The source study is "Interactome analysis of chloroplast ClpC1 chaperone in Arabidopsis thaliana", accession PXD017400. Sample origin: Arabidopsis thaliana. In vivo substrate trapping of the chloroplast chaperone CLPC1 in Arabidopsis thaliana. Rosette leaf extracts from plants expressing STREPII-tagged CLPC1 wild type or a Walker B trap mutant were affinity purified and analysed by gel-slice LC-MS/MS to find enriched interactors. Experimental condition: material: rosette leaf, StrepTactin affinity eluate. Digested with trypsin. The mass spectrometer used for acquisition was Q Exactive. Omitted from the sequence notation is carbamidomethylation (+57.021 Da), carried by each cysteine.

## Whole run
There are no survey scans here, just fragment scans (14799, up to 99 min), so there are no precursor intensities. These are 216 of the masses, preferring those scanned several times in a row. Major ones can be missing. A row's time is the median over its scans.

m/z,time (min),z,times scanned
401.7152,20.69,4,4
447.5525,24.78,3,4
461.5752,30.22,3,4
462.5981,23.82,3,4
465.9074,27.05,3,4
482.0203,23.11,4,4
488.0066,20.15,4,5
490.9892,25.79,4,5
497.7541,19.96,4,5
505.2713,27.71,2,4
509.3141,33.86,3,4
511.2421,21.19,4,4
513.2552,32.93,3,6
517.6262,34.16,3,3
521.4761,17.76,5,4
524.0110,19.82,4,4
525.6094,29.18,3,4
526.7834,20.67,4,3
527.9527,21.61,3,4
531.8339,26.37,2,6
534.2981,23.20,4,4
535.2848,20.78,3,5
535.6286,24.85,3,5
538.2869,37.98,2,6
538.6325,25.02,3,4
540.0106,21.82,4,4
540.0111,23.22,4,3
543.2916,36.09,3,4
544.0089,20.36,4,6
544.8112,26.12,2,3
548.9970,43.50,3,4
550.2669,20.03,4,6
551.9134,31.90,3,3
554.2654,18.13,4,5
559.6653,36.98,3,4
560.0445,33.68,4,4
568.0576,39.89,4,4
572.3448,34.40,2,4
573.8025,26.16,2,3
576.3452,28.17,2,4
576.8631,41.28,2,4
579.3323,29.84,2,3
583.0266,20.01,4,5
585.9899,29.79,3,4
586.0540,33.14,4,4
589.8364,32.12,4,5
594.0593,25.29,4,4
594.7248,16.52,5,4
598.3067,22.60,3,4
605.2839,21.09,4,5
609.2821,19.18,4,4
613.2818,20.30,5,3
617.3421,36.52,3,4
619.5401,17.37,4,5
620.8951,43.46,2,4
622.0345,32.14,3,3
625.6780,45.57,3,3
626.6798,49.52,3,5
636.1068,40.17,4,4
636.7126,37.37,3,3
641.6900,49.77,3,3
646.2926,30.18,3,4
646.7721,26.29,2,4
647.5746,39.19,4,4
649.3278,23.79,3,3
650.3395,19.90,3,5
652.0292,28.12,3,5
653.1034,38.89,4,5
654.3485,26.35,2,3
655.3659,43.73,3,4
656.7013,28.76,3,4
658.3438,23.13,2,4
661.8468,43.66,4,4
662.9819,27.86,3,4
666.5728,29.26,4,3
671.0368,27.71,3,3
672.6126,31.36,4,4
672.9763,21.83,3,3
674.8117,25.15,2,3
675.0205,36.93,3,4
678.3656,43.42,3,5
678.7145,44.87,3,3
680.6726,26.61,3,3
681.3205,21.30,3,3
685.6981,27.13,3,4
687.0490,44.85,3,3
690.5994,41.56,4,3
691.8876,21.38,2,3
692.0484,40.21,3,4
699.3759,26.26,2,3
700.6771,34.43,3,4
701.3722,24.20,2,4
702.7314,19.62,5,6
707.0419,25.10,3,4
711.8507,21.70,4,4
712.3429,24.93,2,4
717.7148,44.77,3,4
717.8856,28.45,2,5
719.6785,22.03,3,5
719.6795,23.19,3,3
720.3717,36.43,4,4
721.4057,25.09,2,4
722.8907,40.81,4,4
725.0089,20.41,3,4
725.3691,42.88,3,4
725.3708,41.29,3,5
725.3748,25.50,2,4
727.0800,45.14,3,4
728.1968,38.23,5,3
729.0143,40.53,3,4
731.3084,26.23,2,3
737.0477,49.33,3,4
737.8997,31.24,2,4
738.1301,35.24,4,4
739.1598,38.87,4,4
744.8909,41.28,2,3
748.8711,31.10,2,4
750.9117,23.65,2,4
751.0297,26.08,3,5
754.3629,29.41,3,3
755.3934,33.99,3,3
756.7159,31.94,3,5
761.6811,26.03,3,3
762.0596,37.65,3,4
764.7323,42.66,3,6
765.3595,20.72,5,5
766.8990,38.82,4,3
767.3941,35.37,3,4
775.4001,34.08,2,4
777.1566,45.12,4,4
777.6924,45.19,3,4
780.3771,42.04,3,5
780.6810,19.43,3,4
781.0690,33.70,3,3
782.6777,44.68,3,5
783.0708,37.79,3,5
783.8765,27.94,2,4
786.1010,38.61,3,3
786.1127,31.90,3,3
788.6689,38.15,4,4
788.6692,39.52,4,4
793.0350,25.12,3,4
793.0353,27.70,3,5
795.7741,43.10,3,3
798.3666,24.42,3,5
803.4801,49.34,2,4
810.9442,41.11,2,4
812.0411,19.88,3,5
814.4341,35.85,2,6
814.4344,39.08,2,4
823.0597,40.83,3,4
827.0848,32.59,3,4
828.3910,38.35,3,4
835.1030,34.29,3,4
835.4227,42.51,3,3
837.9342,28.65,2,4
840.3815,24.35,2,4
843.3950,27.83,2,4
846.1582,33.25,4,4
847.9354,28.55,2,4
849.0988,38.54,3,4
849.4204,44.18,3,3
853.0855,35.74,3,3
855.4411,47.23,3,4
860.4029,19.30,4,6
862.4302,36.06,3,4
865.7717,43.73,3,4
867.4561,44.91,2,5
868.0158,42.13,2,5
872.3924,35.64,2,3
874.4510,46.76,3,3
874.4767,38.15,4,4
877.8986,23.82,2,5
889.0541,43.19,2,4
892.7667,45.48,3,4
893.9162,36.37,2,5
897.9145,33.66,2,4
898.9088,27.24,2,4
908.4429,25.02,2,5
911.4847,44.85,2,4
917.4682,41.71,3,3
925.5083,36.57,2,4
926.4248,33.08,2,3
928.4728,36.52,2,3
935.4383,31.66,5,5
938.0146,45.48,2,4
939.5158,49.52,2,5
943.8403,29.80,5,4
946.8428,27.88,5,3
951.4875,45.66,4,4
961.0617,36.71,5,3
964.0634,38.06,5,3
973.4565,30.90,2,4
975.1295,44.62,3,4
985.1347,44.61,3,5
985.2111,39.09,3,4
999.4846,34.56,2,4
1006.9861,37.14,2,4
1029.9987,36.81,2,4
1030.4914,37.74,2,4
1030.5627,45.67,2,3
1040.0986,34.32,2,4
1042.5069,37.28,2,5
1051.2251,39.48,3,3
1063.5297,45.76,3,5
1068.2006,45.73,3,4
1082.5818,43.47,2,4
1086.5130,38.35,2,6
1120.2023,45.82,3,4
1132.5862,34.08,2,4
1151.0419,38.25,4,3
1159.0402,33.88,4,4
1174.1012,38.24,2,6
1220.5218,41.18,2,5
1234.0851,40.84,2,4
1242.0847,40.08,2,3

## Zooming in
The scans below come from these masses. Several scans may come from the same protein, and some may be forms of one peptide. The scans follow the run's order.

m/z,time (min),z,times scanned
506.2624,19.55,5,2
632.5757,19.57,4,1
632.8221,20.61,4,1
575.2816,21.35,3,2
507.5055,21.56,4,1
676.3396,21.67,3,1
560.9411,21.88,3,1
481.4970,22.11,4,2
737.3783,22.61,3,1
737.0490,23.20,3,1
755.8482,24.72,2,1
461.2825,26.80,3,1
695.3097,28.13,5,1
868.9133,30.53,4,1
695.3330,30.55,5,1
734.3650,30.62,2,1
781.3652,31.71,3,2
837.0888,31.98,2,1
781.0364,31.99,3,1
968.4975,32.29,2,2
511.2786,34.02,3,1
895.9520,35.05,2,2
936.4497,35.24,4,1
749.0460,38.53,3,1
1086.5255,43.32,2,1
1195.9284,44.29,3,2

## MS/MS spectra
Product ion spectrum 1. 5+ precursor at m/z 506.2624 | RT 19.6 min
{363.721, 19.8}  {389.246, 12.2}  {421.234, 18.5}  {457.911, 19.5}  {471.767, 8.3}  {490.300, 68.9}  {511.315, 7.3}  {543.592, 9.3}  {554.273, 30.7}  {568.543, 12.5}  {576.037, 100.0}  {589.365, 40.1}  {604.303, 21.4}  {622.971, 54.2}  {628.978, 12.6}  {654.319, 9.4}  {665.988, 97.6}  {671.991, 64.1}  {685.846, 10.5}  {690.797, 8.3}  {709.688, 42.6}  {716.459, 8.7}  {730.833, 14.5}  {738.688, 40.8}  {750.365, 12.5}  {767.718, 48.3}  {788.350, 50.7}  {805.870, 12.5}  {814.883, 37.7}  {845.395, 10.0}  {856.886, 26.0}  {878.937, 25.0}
Leading candidate: IISSIEQKEESRGNDDHVTTIR
Estimated probability: 99%
Peak assignments:
y6++	363.721
y3	389.246
y7++	421.234
y4	490.300
y14+++	543.592
y5	589.365
y16+++	628.978
y17+++	671.991
y12++	685.846
y18+++	709.688
y19+++	738.688
y13++	750.365
y20+++	767.718
y14-H2O++	805.870
y14++	814.883
y15++	878.937

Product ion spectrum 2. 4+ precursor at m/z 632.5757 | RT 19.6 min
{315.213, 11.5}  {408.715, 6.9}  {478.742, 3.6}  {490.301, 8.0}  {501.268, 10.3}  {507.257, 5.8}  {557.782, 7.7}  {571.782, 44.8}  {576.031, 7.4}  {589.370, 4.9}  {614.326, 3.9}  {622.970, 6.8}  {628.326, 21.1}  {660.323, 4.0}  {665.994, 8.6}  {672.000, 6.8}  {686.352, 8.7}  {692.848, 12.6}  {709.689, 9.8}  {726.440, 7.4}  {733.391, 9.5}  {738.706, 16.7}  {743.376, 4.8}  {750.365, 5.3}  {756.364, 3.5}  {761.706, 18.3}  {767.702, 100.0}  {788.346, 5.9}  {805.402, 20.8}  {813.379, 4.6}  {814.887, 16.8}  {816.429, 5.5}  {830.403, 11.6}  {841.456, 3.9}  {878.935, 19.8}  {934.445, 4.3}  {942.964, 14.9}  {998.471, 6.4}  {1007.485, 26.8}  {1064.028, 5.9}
The same neutral mass as scan 1, at another charge and at about the same time. Shared peaks include that scan's y4, y5, y13++, y14++, y15++, y17+++, y18+++ and y20+++.
Leading candidate: IISSIEQKEESRGNDDHVTTIR
Estimated probability: 99%
Peak assignments:
y8++	478.742
y4	490.301
y20++++	576.031
y5	589.370
prec-NH3++++	628.326
y17+++	672.000
y18+++	709.689
y19+++	738.706
y13++	750.365
y20+++	767.702
y21+++	805.402
y14++	814.887
y7	841.456
y15++	878.935
y16-NH3++	934.445
y16++	942.964
y17-H2O++	998.471
y17++	1007.485
y18++	1064.028

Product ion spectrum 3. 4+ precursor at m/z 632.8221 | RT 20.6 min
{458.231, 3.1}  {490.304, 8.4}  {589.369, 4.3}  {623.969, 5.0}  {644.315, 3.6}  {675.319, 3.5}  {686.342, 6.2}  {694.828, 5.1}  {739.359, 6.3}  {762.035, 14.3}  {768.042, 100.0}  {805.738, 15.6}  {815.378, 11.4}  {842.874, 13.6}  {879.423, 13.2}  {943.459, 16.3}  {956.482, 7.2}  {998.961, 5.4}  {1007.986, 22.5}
Compared with scan 1, this peptide measures about 0.98 Da heavier. The peaks in common include that scan's y4 and y5. Shifted by that mass, divided by the ion's charge: that scan's y12++ to 686.342, y14++ to 815.378, y15++ to 879.423, y20+++ to 768.042.
Leading candidate: IISSIEQKEESRGN[Deamidated]DDHVTTIR
Estimated probability: 85%
Peak assignments:
internal-SIEQ	458.231
y4	490.304
y5	589.369
y12++	686.342
y20+++	768.042
y21+++	805.738
y14++	815.378
y15++	879.423
y16++	943.459
y8	956.482
y17-H2O++	998.961
y17++	1007.986

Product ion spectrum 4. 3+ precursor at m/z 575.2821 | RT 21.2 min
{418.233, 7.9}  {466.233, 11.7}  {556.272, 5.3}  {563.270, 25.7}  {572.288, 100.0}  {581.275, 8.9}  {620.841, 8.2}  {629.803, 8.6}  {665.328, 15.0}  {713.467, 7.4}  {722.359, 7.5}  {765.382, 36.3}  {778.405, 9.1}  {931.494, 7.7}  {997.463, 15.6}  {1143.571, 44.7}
Leading candidate: GHSLADPDELRDAAEK
Estimated probability: 90%
Peak assignments:
y4	418.233
b6-H2O	563.270
y10++	572.288
b6	581.275
y11++	629.803
y12++	665.328
y14++	765.382
y8	931.494
y10	1143.571

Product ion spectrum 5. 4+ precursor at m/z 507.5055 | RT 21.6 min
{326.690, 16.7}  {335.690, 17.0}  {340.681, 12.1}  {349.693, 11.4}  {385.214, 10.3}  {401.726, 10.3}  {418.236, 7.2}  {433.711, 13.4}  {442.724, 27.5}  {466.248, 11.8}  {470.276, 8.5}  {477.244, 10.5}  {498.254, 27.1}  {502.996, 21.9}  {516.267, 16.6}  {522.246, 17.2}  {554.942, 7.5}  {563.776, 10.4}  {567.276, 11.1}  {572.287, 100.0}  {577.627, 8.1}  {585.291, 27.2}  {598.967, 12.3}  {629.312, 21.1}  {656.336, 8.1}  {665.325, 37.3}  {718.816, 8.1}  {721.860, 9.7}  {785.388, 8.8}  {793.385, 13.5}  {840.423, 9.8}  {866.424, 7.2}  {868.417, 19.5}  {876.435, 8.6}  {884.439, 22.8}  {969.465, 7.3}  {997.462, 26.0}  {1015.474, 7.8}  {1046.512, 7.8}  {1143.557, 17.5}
Relative to scan 4, the neutral mass is about 303.17 Da heavier. Shared peaks include scan 4's y4, y10, y10++ and y12++. Shifted by that mass: scan 4's b6 to 884.439 (b8 here).
Leading candidate: FRGHSLADPDELRDAAEK
Estimated probability: 99%
Peak assignments:
b6-H2O++	340.681
b6++	349.693
b7++	385.214
y7++	401.726
y4	418.236
b8-H2O++	433.711
b8++	442.724
y8++	466.248
b4	498.254
prec-H2O++++	502.996
y10-NH3++	563.776
b5-H2O	567.276
y10++	572.287
b5	585.291
y12++	665.325
y13++	721.860
b8-H2O	866.424
b16++	876.435
b8	884.439
y9	1046.512
y10	1143.557

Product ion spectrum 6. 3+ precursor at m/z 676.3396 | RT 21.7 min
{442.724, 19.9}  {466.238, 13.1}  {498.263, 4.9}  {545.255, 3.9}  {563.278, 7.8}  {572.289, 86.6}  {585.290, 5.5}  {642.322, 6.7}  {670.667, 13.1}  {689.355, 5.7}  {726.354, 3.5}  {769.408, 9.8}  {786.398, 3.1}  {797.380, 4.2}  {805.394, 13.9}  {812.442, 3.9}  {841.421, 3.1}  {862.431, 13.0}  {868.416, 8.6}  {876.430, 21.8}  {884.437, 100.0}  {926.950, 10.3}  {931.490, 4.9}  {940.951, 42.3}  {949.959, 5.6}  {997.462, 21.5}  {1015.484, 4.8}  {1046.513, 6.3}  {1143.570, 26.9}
The same neutral mass as scan 5, at another charge and at about the same time. The peaks in common include scan 5's b4, b5, b8, b8++, b16++, y9, y10 and y10++.
Leading candidate: FRGHSLADPDELRDAAEK
Estimated probability: 99%
Peak assignments:
b8++	442.724
b4	498.263
y10-H2O++	563.278
y10++	572.289
b5	585.290
prec-NH3+++	670.667
y6	689.355
b7	769.408
b14++	805.394
y16++	862.431
b16++	876.430
b8	884.437
y8	931.490
b17++	940.951
y9	1046.513
y10	1143.570

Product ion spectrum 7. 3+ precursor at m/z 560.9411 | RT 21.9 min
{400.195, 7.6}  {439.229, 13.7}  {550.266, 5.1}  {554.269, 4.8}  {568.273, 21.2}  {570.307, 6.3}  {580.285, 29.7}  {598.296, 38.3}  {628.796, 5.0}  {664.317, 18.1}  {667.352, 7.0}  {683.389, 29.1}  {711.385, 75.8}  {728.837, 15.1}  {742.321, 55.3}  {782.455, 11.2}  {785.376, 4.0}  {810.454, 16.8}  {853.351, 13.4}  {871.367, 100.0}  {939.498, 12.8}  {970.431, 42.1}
Leading candidate: RGEGPTLVECE[Methyl]TYR
Estimated probability: 85%
Peak assignments:
b4	400.195
y3	439.229
b10++	550.266
b6-H2O	580.285
b6	598.296
a7	683.389
b7	711.385
y5	742.321
a8	782.455
b8	810.454
y6-H2O	853.351
y6	871.367
b9	939.498
y7	970.431

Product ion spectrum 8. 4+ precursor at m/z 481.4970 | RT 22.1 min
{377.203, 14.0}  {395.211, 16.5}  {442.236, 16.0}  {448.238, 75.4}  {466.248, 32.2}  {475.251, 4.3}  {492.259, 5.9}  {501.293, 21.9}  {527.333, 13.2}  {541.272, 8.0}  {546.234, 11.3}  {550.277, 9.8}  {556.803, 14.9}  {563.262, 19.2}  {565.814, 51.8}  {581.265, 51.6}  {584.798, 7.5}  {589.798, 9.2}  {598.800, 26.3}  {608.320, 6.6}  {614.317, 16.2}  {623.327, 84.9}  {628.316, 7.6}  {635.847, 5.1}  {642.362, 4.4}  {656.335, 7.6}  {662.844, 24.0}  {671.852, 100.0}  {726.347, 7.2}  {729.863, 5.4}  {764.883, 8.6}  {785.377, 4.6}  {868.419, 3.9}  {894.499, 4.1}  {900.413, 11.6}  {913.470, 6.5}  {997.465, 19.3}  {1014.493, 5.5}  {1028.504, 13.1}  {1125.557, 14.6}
Relative to scan 4, the neutral mass is about 199.13 Da heavier. The peaks in common include that scan's b6. Moved by the same mass, divided by the ion's charge: scan 4's y10++ to 671.852 (y12++ here), y12++ to 764.883 (y14++ here).
Leading candidate: GHSLADPDELRDAAEKAK
Estimated probability: 90%
Peak assignments:
b4	395.211
y12+++	448.238
b5	466.248
y9++	501.293
y10-H2O++	556.803
b6-H2O	563.262
y10++	565.814
b6	581.265
y11-H2O++	614.317
y11++	623.327
y12-H2O++	662.844
y12++	671.852
internal-PDELRD	726.347
y14++	764.883

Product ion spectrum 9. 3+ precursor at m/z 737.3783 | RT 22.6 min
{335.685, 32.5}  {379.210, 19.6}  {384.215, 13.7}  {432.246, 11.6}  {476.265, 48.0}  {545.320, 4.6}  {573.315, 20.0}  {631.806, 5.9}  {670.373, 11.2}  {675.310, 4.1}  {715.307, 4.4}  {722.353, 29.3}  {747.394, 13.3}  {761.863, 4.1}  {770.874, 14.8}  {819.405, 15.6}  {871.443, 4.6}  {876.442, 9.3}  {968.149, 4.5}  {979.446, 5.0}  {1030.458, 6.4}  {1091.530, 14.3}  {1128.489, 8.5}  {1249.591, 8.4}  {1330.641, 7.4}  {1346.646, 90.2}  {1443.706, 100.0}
Leading candidate: GHLAPPPPPPSASQESVEN[Deamidated]GIK
Estimated probability: 95%
Peak assignments:
b7++	335.685
b4	379.210
b8++	384.215
y4	432.246
b5	476.265
a6	545.320
b6	573.315
b7	670.373
y14++	722.353
y7	747.394
y15-H2O++	761.863
y15++	770.874
y16++	819.405
y8	876.442
y10	1091.530
y12	1249.591
y13	1346.646
y14	1443.706

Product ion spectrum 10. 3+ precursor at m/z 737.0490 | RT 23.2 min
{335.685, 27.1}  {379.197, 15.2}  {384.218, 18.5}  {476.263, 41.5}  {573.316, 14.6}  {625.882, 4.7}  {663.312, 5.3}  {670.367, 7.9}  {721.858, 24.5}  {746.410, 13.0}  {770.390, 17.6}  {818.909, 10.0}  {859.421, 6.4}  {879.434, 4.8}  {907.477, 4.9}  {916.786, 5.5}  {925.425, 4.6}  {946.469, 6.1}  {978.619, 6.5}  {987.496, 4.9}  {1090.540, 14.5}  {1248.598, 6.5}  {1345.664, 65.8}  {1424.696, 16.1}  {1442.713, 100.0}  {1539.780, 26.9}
Relative to scan 9, this peptide measures about 0.99 Da lighter. Recurring here: scan 9's b5, b6, b7, b7++ and b8++. Moved by the same mass: scan 9's y7 to 746.410, y10 to 1090.540, y12 to 1248.598, y13 to 1345.664, y14 to 1442.713.
Leading candidate: GHLAPPPPPPSASQESVENGIK
Estimated probability: 90%
Peak assignments:
b7++	335.685
internal-PPPS	379.197
b8++	384.218
b5	476.263
b6	573.316
b7	670.367
y14++	721.858
y7	746.410
y15++	770.390
y16++	818.909
y10	1090.540
y12	1248.598
y13	1345.664
y14-H2O	1424.696
y14	1442.713
y15	1539.780

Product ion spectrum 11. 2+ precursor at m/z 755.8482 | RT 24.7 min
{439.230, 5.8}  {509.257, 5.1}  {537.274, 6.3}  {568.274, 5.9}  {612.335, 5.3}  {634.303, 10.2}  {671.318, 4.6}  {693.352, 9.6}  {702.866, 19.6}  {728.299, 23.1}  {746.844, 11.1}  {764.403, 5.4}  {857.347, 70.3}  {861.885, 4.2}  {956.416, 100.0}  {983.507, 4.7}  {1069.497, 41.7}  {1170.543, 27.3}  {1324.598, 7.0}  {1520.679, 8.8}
Leading candidate: GEGPTLVECETYR
Estimated probability: 99%
Peak assignments:
y3	439.230
b6-H2O	537.274
y4	568.274
y10++	634.303
y5	728.299
prec-H2O++	746.844
y6	857.347
y7	956.416
y8	1069.497
y9	1170.543

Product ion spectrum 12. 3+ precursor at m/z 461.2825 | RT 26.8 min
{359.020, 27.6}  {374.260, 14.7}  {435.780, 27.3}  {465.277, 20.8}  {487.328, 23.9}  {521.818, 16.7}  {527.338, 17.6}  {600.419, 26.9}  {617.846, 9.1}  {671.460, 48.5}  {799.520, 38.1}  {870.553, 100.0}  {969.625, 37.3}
Leading candidate: INNAVAQALLAKR
Estimated probability: 99%
Peak assignments:
y8++	435.780
y4	487.328
y5	600.419
y6	671.460
y7	799.520
y8	870.553
y9	969.625

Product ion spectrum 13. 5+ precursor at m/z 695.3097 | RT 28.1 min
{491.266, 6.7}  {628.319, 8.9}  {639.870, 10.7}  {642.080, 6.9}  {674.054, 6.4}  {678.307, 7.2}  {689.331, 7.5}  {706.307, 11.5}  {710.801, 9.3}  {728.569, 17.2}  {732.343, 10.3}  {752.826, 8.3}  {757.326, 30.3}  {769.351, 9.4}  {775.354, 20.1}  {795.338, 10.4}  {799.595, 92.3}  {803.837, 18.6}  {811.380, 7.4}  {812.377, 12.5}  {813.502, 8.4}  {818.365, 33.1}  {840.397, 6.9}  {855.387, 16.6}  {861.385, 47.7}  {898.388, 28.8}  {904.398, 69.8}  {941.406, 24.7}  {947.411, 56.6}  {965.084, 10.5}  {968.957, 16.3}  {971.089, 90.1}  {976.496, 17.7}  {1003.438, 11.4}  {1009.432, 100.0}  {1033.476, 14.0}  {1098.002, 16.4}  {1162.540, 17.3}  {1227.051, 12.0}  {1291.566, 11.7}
Leading candidate: FLWDAEEEEEEEKEERHEEELEHQTSR
Estimated probability: 99%
Peak assignments:
y4	491.266
y5	628.319
y16+++	689.331
y17+++	732.343
y18+++	775.354
y19+++	818.365
y13++	840.397
y20+++	861.385
y21+++	904.398
y22+++	947.411
y15++	968.957
y23+++	971.089
y24+++	1009.432
y16++	1033.476
y17++	1098.002
y18++	1162.540
y19++	1227.051
y20++	1291.566

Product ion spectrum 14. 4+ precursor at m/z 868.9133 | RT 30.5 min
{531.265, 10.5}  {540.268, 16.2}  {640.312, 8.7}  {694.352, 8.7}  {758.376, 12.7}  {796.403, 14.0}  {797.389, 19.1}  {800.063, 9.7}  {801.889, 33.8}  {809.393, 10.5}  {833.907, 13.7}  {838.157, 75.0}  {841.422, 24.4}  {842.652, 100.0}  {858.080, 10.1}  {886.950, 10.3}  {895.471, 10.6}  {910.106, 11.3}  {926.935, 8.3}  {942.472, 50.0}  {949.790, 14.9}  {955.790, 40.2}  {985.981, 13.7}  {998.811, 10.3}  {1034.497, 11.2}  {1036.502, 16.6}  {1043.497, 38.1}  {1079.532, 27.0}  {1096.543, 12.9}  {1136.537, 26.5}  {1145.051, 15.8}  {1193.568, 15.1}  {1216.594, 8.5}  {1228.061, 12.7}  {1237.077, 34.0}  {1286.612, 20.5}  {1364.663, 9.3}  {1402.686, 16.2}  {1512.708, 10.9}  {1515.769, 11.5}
Leading candidate: YPIEHGIVNNWDDM[Oxidation]EKIWHHTFYNELR
Estimated probability: 90%
Peak assignments:
y8-H2O++	531.265
y8++	540.268
b5	640.312
y5	694.352
y11++	758.376
y6	841.422
y13++	886.950
y7	942.472
y8	1079.532
y9	1216.594
y10	1402.686
y11	1515.769

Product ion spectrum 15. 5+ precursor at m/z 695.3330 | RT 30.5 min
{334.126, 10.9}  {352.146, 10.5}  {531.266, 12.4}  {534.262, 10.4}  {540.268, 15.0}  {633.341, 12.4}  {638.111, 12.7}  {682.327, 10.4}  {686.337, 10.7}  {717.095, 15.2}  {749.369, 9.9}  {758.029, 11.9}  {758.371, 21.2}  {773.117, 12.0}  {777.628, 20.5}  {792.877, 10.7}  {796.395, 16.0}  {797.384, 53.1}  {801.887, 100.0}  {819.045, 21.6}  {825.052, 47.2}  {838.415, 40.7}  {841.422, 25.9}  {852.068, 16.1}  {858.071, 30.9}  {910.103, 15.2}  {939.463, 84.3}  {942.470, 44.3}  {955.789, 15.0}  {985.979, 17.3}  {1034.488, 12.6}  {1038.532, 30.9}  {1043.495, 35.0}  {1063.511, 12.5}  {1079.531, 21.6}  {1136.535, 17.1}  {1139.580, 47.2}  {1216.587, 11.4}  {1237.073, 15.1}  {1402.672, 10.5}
The same neutral mass as scan 14, at another charge and at about the same time. Shared peaks include scan 14's y6, y7, y8, y8++, y9 and y10.
Leading candidate: YPIEHGIVNNWDDM[Oxidation]EKIWHHTFYNELR
Estimated probability: 60%
Peak assignments:
y8-H2O++	531.266
y8++	540.268
y11-H2O++	749.369
y6	841.422
y7	942.470
y8	1079.531
y9	1216.587
y10	1402.672
Looks chimeric with: SYTVTGVEMFQK (2+), giving y5 682.327, y7 838.415, y8 939.463, y9 1038.532, y10 1139.580

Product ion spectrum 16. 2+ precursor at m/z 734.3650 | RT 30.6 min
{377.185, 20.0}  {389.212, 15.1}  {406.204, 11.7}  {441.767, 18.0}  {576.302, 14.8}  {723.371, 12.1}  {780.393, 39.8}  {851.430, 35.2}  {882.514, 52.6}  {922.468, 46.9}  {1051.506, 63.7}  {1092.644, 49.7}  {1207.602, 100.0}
Leading candidate: M[Oxidation]IGVEAAGFGLDSGK
Estimated probability: 99%
Peak assignments:
y6	576.302
y7	723.371
y8	780.393
y9	851.430
y10	922.468
y11	1051.506
y13	1207.602

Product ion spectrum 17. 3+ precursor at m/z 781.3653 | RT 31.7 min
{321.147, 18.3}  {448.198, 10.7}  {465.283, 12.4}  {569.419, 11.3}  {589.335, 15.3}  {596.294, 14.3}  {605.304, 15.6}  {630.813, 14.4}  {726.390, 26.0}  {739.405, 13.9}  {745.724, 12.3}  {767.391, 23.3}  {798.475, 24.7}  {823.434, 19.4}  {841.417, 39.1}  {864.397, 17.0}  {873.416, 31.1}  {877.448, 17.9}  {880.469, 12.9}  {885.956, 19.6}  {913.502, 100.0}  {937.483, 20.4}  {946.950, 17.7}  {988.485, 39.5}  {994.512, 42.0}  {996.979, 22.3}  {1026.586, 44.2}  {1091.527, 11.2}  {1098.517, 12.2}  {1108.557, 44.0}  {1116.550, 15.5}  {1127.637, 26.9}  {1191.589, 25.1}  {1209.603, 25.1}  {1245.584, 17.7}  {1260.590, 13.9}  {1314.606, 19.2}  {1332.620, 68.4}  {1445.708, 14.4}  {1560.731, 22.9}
Leading candidate: GAGYTFGQDISEQFN[Deamidated]HTNNLK
Estimated probability: 98%
Peak assignments:
y5	589.335
y6	726.390
y7	841.417
y15-H2O++	864.397
y15++	873.416
y16++	946.950
y8	988.485
y9	1116.550
y10	1245.584
y11-H2O	1314.606
y11	1332.620
y12	1445.708
y13	1560.731

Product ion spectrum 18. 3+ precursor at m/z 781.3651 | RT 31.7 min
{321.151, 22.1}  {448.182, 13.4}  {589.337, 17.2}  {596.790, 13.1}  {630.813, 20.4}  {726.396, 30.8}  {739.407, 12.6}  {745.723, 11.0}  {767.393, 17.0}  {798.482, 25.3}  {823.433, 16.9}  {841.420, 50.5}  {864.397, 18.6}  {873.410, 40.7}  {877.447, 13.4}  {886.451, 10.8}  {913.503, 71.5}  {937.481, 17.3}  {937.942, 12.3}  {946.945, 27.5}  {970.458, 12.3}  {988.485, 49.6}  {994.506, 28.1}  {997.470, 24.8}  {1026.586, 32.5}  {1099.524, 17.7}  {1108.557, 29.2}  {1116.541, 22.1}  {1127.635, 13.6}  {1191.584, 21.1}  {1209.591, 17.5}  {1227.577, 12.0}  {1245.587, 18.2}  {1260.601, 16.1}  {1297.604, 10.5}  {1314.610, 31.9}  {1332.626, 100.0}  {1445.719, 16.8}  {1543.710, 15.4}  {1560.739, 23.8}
The same precursor as scan 17 and at about the same time. Shared peaks include that scan's y8, y9, y10, y11, y12, y13, y15++ and y16++.
Leading candidate: GAGYTFGQDISEQFN[Deamidated]HTNNLK
Estimated probability: 98%
Peak assignments:
internal-FGQD	448.182
y5	589.337
y6	726.396
y7	841.420
y15-H2O++	864.397
y15++	873.410
y16-H2O++	937.942
y16++	946.945
y8	988.485
y17++	997.470
y9-NH3	1099.524
y9	1116.541
y10-H2O	1227.577
y10	1245.587
y11-H2O	1314.610
y11	1332.626
y12	1445.719
y13-NH3	1543.710
y13	1560.739

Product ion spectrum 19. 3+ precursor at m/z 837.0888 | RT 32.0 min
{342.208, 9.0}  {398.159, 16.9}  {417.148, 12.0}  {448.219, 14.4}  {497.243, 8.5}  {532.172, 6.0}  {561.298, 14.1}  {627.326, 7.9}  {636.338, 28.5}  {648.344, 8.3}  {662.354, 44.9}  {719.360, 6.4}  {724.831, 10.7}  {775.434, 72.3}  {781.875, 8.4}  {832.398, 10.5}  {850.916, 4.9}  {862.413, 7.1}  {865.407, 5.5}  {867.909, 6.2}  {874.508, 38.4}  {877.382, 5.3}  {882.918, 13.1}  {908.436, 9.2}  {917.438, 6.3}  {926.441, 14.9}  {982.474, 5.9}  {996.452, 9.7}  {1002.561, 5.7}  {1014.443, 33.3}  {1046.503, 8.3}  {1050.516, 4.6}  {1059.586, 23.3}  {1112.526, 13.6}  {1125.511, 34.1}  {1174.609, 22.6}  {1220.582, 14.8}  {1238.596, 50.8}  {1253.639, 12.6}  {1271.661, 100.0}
Leading candidate: TSSSVEKNYELPDGQVITIGSER
Estimated probability: 99%
Peak assignments:
y4	448.219
y5	561.298
y12-H2O++	627.326
y12++	636.338
y6	662.354
b7	719.360
y7	775.434
b16++	867.909
y8	874.508
y9	1002.561
y10	1059.586
b10	1125.511
y11	1174.609
b11-H2O	1220.582
b11	1238.596
y12-H2O	1253.639
y12	1271.661

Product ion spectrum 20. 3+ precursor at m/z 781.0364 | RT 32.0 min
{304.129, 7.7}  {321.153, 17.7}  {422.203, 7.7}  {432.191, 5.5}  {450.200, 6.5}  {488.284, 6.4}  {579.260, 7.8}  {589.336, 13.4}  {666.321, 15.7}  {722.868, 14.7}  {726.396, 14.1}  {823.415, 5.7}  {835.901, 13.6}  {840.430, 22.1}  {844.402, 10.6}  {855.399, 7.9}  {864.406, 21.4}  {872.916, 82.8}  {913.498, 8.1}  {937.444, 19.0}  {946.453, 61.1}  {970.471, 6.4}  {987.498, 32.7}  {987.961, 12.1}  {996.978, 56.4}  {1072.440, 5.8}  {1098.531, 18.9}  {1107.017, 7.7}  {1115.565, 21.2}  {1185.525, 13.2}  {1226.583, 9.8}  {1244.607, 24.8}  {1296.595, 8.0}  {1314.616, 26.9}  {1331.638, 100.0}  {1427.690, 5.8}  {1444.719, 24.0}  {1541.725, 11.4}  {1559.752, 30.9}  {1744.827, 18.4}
Relative to scan 18, the neutral mass is about 0.99 Da lighter. Shared peaks include that scan's y5 and y6. Shifted by that mass: that scan's y7 to 840.430, y8 to 987.498, y9 to 1115.565, y10 to 1244.607, y11 to 1331.638.
Leading candidate: GAGYTFGQDISEQFNHTNNLK
Estimated probability: 99%
Peak assignments:
a5	422.203
b5-H2O	432.191
b5	450.200
y4	488.284
b6-H2O	579.260
y5	589.336
y11++	666.321
y12++	722.868
y6	726.396
y7-NH3	823.415
y14-NH3++	835.901
y7	840.430
y14++	844.402
y15-NH3++	864.406
y15++	872.916
y16-H2O++	937.444
y16++	946.453
y8-NH3	970.471
y8	987.498
y17-H2O++	987.961
y17++	996.978
y9-NH3	1098.531
y19++	1107.017
y9	1115.565
y10-H2O	1226.583
y10	1244.607
y11-NH3	1314.616
y11	1331.638
y12-NH3	1427.690
y12	1444.719
y13-H2O	1541.725
y13	1559.752
y15	1744.827

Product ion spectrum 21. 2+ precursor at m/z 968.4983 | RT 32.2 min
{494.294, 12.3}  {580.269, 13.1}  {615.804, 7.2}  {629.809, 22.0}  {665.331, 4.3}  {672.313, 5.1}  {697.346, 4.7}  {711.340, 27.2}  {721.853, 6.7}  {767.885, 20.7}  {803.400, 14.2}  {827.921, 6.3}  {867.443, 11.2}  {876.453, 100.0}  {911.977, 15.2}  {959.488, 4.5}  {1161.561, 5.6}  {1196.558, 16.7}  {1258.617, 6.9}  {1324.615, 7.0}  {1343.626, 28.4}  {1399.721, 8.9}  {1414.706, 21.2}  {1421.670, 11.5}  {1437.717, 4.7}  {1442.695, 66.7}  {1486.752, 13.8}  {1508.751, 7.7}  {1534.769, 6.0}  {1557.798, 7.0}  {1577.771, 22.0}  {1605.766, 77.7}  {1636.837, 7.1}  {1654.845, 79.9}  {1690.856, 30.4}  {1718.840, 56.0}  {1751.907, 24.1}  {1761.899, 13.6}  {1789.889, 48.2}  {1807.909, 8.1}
Leading candidate: [Acetyl]-AAPPASSSAREEFVYLAK
Estimated probability: 99%
Peak assignments:
y4	494.294
b13++	672.313
b8	711.340
b14++	721.853
y15++	827.921
y16-H2O++	867.443
y16++	876.453
y17++	911.977
prec-H2O++	959.488
b12	1196.558
b13	1343.626
y12	1399.721
a14	1414.706
b14	1442.695
y13	1486.752
y14	1557.798
a15	1577.771
b15	1605.766
y15-H2O	1636.837
y15	1654.845
a16	1690.856
b16	1718.840
y16	1751.907
b17	1789.889

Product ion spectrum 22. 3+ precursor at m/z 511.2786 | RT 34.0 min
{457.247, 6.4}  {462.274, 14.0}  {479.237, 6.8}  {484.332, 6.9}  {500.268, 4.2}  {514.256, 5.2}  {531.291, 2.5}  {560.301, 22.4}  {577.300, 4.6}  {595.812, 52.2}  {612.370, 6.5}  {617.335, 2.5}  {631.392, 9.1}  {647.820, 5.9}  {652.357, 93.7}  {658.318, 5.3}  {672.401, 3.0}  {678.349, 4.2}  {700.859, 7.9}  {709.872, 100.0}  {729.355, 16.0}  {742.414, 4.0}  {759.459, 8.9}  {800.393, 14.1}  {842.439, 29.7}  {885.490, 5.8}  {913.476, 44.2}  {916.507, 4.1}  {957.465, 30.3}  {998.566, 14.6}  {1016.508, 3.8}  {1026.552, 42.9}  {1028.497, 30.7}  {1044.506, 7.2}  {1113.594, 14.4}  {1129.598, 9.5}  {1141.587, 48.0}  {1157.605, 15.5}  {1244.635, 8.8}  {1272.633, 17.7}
Leading candidate: LDLAGRDLTDALMK
Estimated probability: 99%
Peak assignments:
y4	462.274
y10++	560.301
y5	577.300
y11++	595.812
y12++	652.357
y6	678.349
y13-H2O++	700.859
y13++	709.872
a11	1113.594
b11	1141.587

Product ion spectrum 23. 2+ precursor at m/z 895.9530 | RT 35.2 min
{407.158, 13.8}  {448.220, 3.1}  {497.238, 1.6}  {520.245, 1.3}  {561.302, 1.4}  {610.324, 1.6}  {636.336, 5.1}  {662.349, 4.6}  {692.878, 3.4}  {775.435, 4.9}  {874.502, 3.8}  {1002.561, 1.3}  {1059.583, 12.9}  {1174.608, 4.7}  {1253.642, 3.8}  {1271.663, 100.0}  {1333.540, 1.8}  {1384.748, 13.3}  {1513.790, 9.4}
Compared with scan 19, this peptide measures about 718.35 Da lighter. Shared peaks include that scan's y6, y7, y8, y9, y10, y11, y12 and y12++. Moved by the same mass: scan 19's b10 to 407.158 (b3 here), b11 to 520.245 (b4 here).
Leading candidate: NYELPDGQVITIGSER
Estimated probability: 99%
Peak assignments:
b3	407.158
y4	448.220
internal-PDGQV	497.238
b4	520.245
y5	561.302
internal-PDGQVI	610.324
y12++	636.336
y6	662.349
y13++	692.878
y7	775.435
y8	874.502
y9	1002.561
y10	1059.583
y11	1174.608
y12-H2O	1253.642
y12	1271.663
y13	1384.748
y14	1513.790

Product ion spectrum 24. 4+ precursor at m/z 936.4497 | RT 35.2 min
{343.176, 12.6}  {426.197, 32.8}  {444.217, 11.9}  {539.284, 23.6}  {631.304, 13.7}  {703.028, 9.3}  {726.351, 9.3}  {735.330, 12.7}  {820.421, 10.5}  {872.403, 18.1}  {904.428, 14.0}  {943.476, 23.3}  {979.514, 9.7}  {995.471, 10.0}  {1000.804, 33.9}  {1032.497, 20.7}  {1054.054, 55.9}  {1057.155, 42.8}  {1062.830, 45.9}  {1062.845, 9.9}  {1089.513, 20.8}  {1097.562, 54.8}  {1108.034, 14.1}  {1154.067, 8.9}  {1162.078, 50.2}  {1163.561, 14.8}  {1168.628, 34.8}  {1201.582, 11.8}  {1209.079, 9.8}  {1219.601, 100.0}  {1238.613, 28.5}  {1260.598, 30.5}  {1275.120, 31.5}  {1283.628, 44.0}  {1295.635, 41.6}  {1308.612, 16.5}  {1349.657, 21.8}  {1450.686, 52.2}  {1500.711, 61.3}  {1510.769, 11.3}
Leading candidate: DNLTLWTSDMQDESPEEIKEAAAPKPAEEQKEI
Estimated probability: 90%
Peak assignments:
b4-H2O	426.197
b4	444.217
b5-H2O	539.284
y19+++	703.028
b6-NH3	726.351
y8	943.476
y27+++	1000.804
y19++	1054.054
y28+++	1062.830
y20++	1097.562
y21++	1162.078
y10	1168.628
y22++	1219.601
y23-NH3++	1275.120
y23++	1283.628
y27++	1500.711
y14	1510.769

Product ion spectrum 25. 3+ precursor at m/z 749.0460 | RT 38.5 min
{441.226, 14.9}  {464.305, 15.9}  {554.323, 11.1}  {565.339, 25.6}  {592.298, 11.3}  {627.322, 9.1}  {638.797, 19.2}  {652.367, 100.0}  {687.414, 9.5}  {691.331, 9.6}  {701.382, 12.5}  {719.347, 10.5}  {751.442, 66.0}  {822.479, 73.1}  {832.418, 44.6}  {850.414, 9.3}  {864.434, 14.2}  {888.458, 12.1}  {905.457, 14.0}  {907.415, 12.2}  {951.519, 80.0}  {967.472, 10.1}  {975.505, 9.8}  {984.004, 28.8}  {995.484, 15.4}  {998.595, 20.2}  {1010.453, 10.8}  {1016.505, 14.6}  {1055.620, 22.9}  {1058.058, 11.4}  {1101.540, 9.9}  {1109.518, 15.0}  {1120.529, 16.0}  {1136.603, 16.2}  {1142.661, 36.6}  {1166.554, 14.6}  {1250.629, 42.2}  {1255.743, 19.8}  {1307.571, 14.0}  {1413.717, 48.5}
Leading candidate: MFGFVHLYNGQEAVSTGFIK
Estimated probability: 99%
Peak assignments:
internal-GFVH	441.226
y5	565.339
b11-H2O++	638.797
y6	652.367
b6	719.347
y7	751.442
y8	822.479
b7	832.418
y9	951.519
y18-NH3++	975.505
y18++	984.004
b8	995.484
b9	1109.518
y11	1136.603
b10	1166.554
y12	1250.629
y13	1413.717

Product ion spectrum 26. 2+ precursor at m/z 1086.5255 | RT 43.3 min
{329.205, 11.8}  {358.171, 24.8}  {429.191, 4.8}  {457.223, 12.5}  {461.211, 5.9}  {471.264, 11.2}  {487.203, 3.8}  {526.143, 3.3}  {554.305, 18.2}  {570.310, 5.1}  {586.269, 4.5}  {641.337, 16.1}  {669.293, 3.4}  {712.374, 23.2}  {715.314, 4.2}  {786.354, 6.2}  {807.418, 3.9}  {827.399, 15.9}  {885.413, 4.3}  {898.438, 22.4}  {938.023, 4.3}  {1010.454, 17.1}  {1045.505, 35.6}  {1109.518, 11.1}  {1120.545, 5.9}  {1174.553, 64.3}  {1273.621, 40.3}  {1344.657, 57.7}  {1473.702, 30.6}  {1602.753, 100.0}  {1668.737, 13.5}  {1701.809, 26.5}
Leading candidate: IDELVEEAVEFADASPQPGR
Estimated probability: 90%
Peak assignments:
y5	554.305
b5	570.310
y6	641.337
y7	712.374
y8	827.399
y9	898.438
y10	1045.505
y11	1174.553
y12	1273.621
y13	1344.657
y14	1473.702
y15	1602.753
y16	1701.809

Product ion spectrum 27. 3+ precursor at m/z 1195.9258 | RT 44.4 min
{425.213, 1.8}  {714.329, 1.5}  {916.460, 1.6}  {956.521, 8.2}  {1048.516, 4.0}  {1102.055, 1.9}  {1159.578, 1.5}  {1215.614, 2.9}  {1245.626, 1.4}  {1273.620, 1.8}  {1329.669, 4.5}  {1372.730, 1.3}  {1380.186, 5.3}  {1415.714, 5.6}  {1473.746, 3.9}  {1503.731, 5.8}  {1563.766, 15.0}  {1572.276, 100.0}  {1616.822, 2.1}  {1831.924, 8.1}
Leading candidate: GANSIPTDATIDLDEQISQLMQCKPLSEQQVR
Estimated probability: 45%
Runners-up: GANSLPTDATLDLDEQISQLMQCKPLSEQQVR [45%]
Peak assignments for the first candidate:
b5-H2O	425.213
y15++	916.460
y8	956.521
y20++	1215.614
y22++	1329.669
y23++	1380.186
y24++	1415.714
y12	1503.731
y27-NH3++	1563.766
y27++	1572.276
y13	1616.822
y15	1831.924

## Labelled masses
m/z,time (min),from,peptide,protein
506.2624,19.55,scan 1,IISSIEQKEESRGNDDHVTTIR,GRF4
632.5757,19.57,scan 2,IISSIEQKEESRGNDDHVTTIR,GRF4
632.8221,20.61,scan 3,IISSIEQKEESRGN[Deamidated]DDHVTTIR,GRF4
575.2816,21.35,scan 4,GHSLADPDELRDAAEK,Pyruvate dehydrogenase E1 component subunit alpha (A0A7G2DRX4)
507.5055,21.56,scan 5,FRGHSLADPDELRDAAEK,Pyruvate dehydrogenase E1 component subunit alpha (A0A7G2DRX4)
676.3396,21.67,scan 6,FRGHSLADPDELRDAAEK,Pyruvate dehydrogenase E1 component subunit alpha (A0A7G2DRX4)
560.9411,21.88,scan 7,RGEGPTLVECE[Methyl]TYR,Pyruvate dehydrogenase E1 component subunit alpha (A0A7G2DRX4)
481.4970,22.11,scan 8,GHSLADPDELRDAAEKAK,Pyruvate dehydrogenase E1 component subunit alpha (A0A7G2DRX4)
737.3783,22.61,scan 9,GHLAPPPPPPSASQESVEN[Deamidated]GIK,CCR1
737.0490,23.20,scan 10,GHLAPPPPPPSASQESVENGIK,CCR1
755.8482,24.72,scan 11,GEGPTLVECETYR,Pyruvate dehydrogenase E1 component subunit alpha (A0A7G2DRX4)
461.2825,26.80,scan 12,INNAVAQALLAKR,TSB1 (or a close relative)
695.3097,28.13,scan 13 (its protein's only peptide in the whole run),FLWDAEEEEEEEKEERHEEELEHQTSR,Tetratricopeptide repeat (TPR)-like superfamily protein (F4K464) (rests on one peptide)
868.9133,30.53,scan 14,YPIEHGIVNNWDDM[Oxidation]EKIWHHTFYNELR,ACT1 (or a close relative)
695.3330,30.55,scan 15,YPIEHGIVNNWDDM[Oxidation]EKIWHHTFYNELR (uncertain),"ACT1 (or a close relative), if the peptide is right"
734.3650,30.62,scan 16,M[Oxidation]IGVEAAGFGLDSGK,TSB1 (or a close relative)
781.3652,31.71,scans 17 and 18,GAGYTFGQDISEQFN[Deamidated]HTNNLK,PP2A3 (or a close relative)
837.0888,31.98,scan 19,TSSSVEKNYELPDGQVITIGSER,ACT1
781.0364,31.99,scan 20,GAGYTFGQDISEQFNHTNNLK,PP2A3 (or a close relative)
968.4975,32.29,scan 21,[Acetyl]-AAPPASSSAREEFVYLAK,GRF4
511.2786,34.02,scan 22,LDLAGRDLTDALMK,ACT1
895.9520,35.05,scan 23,NYELPDGQVITIGSER,ACT1
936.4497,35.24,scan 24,DNLTLWTSDMQDESPEEIKEAAAPKPAEEQKEI,GRF4
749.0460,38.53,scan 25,MFGFVHLYNGQEAVSTGFIK,Pyruvate dehydrogenase E1 component subunit alpha (A0A7G2DRX4)
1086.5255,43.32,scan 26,IDELVEEAVEFADASPQPGR,Pyruvate dehydrogenase E1 component subunit alpha (A0A7G2DRX4)
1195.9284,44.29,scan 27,GANSIPTDATIDLDEQISQLMQCKPLSEQQVR (I or L uncertain),PP2A3 (or a close relative)

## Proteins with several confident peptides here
- Scans 1, 2, 3, 21 and 24: 3 peptides of 14-3-3-like protein GF14 phi (GRF4, P46077). These scans cover residues 2-19, 71-92 and 235-267 of its 267 residues.
- Scans 4, 5, 6, 7, 8, 11, 25 and 26: 7 peptides of Pyruvate dehydrogenase E1 component subunit alpha (AT9943_LOCUS7, A0A7G2DRX4). These scans cover residues 220-239, 418-451 and 483-502 of its 835 residues.
- Scans 12 and 16: 2 peptides of Tryptophan synthase beta chain 1, chloroplastic (TSB1, P14671). These scans cover residues 166-178 and 330-344 of its 470 residues. Each could also come from a close relative.
- Scans 14, 19, 22 and 23: 4 peptides of Actin-1 (ACT1, P0CJ46). These scans cover residues 71-97, 180-193 and 234-256 of its 377 residues. 1 of the peptides could also come from a close relative. Scan 15 may belong here too.
- Scans 17, 18, 20 and 27: 2 peptides of Serine/threonine-protein phosphatase PP2A-3 catalytic subunit (PP2A3, Q07100). These scans cover residues 2-33 and 219-239 of its 313 residues. Each could also come from a close relative.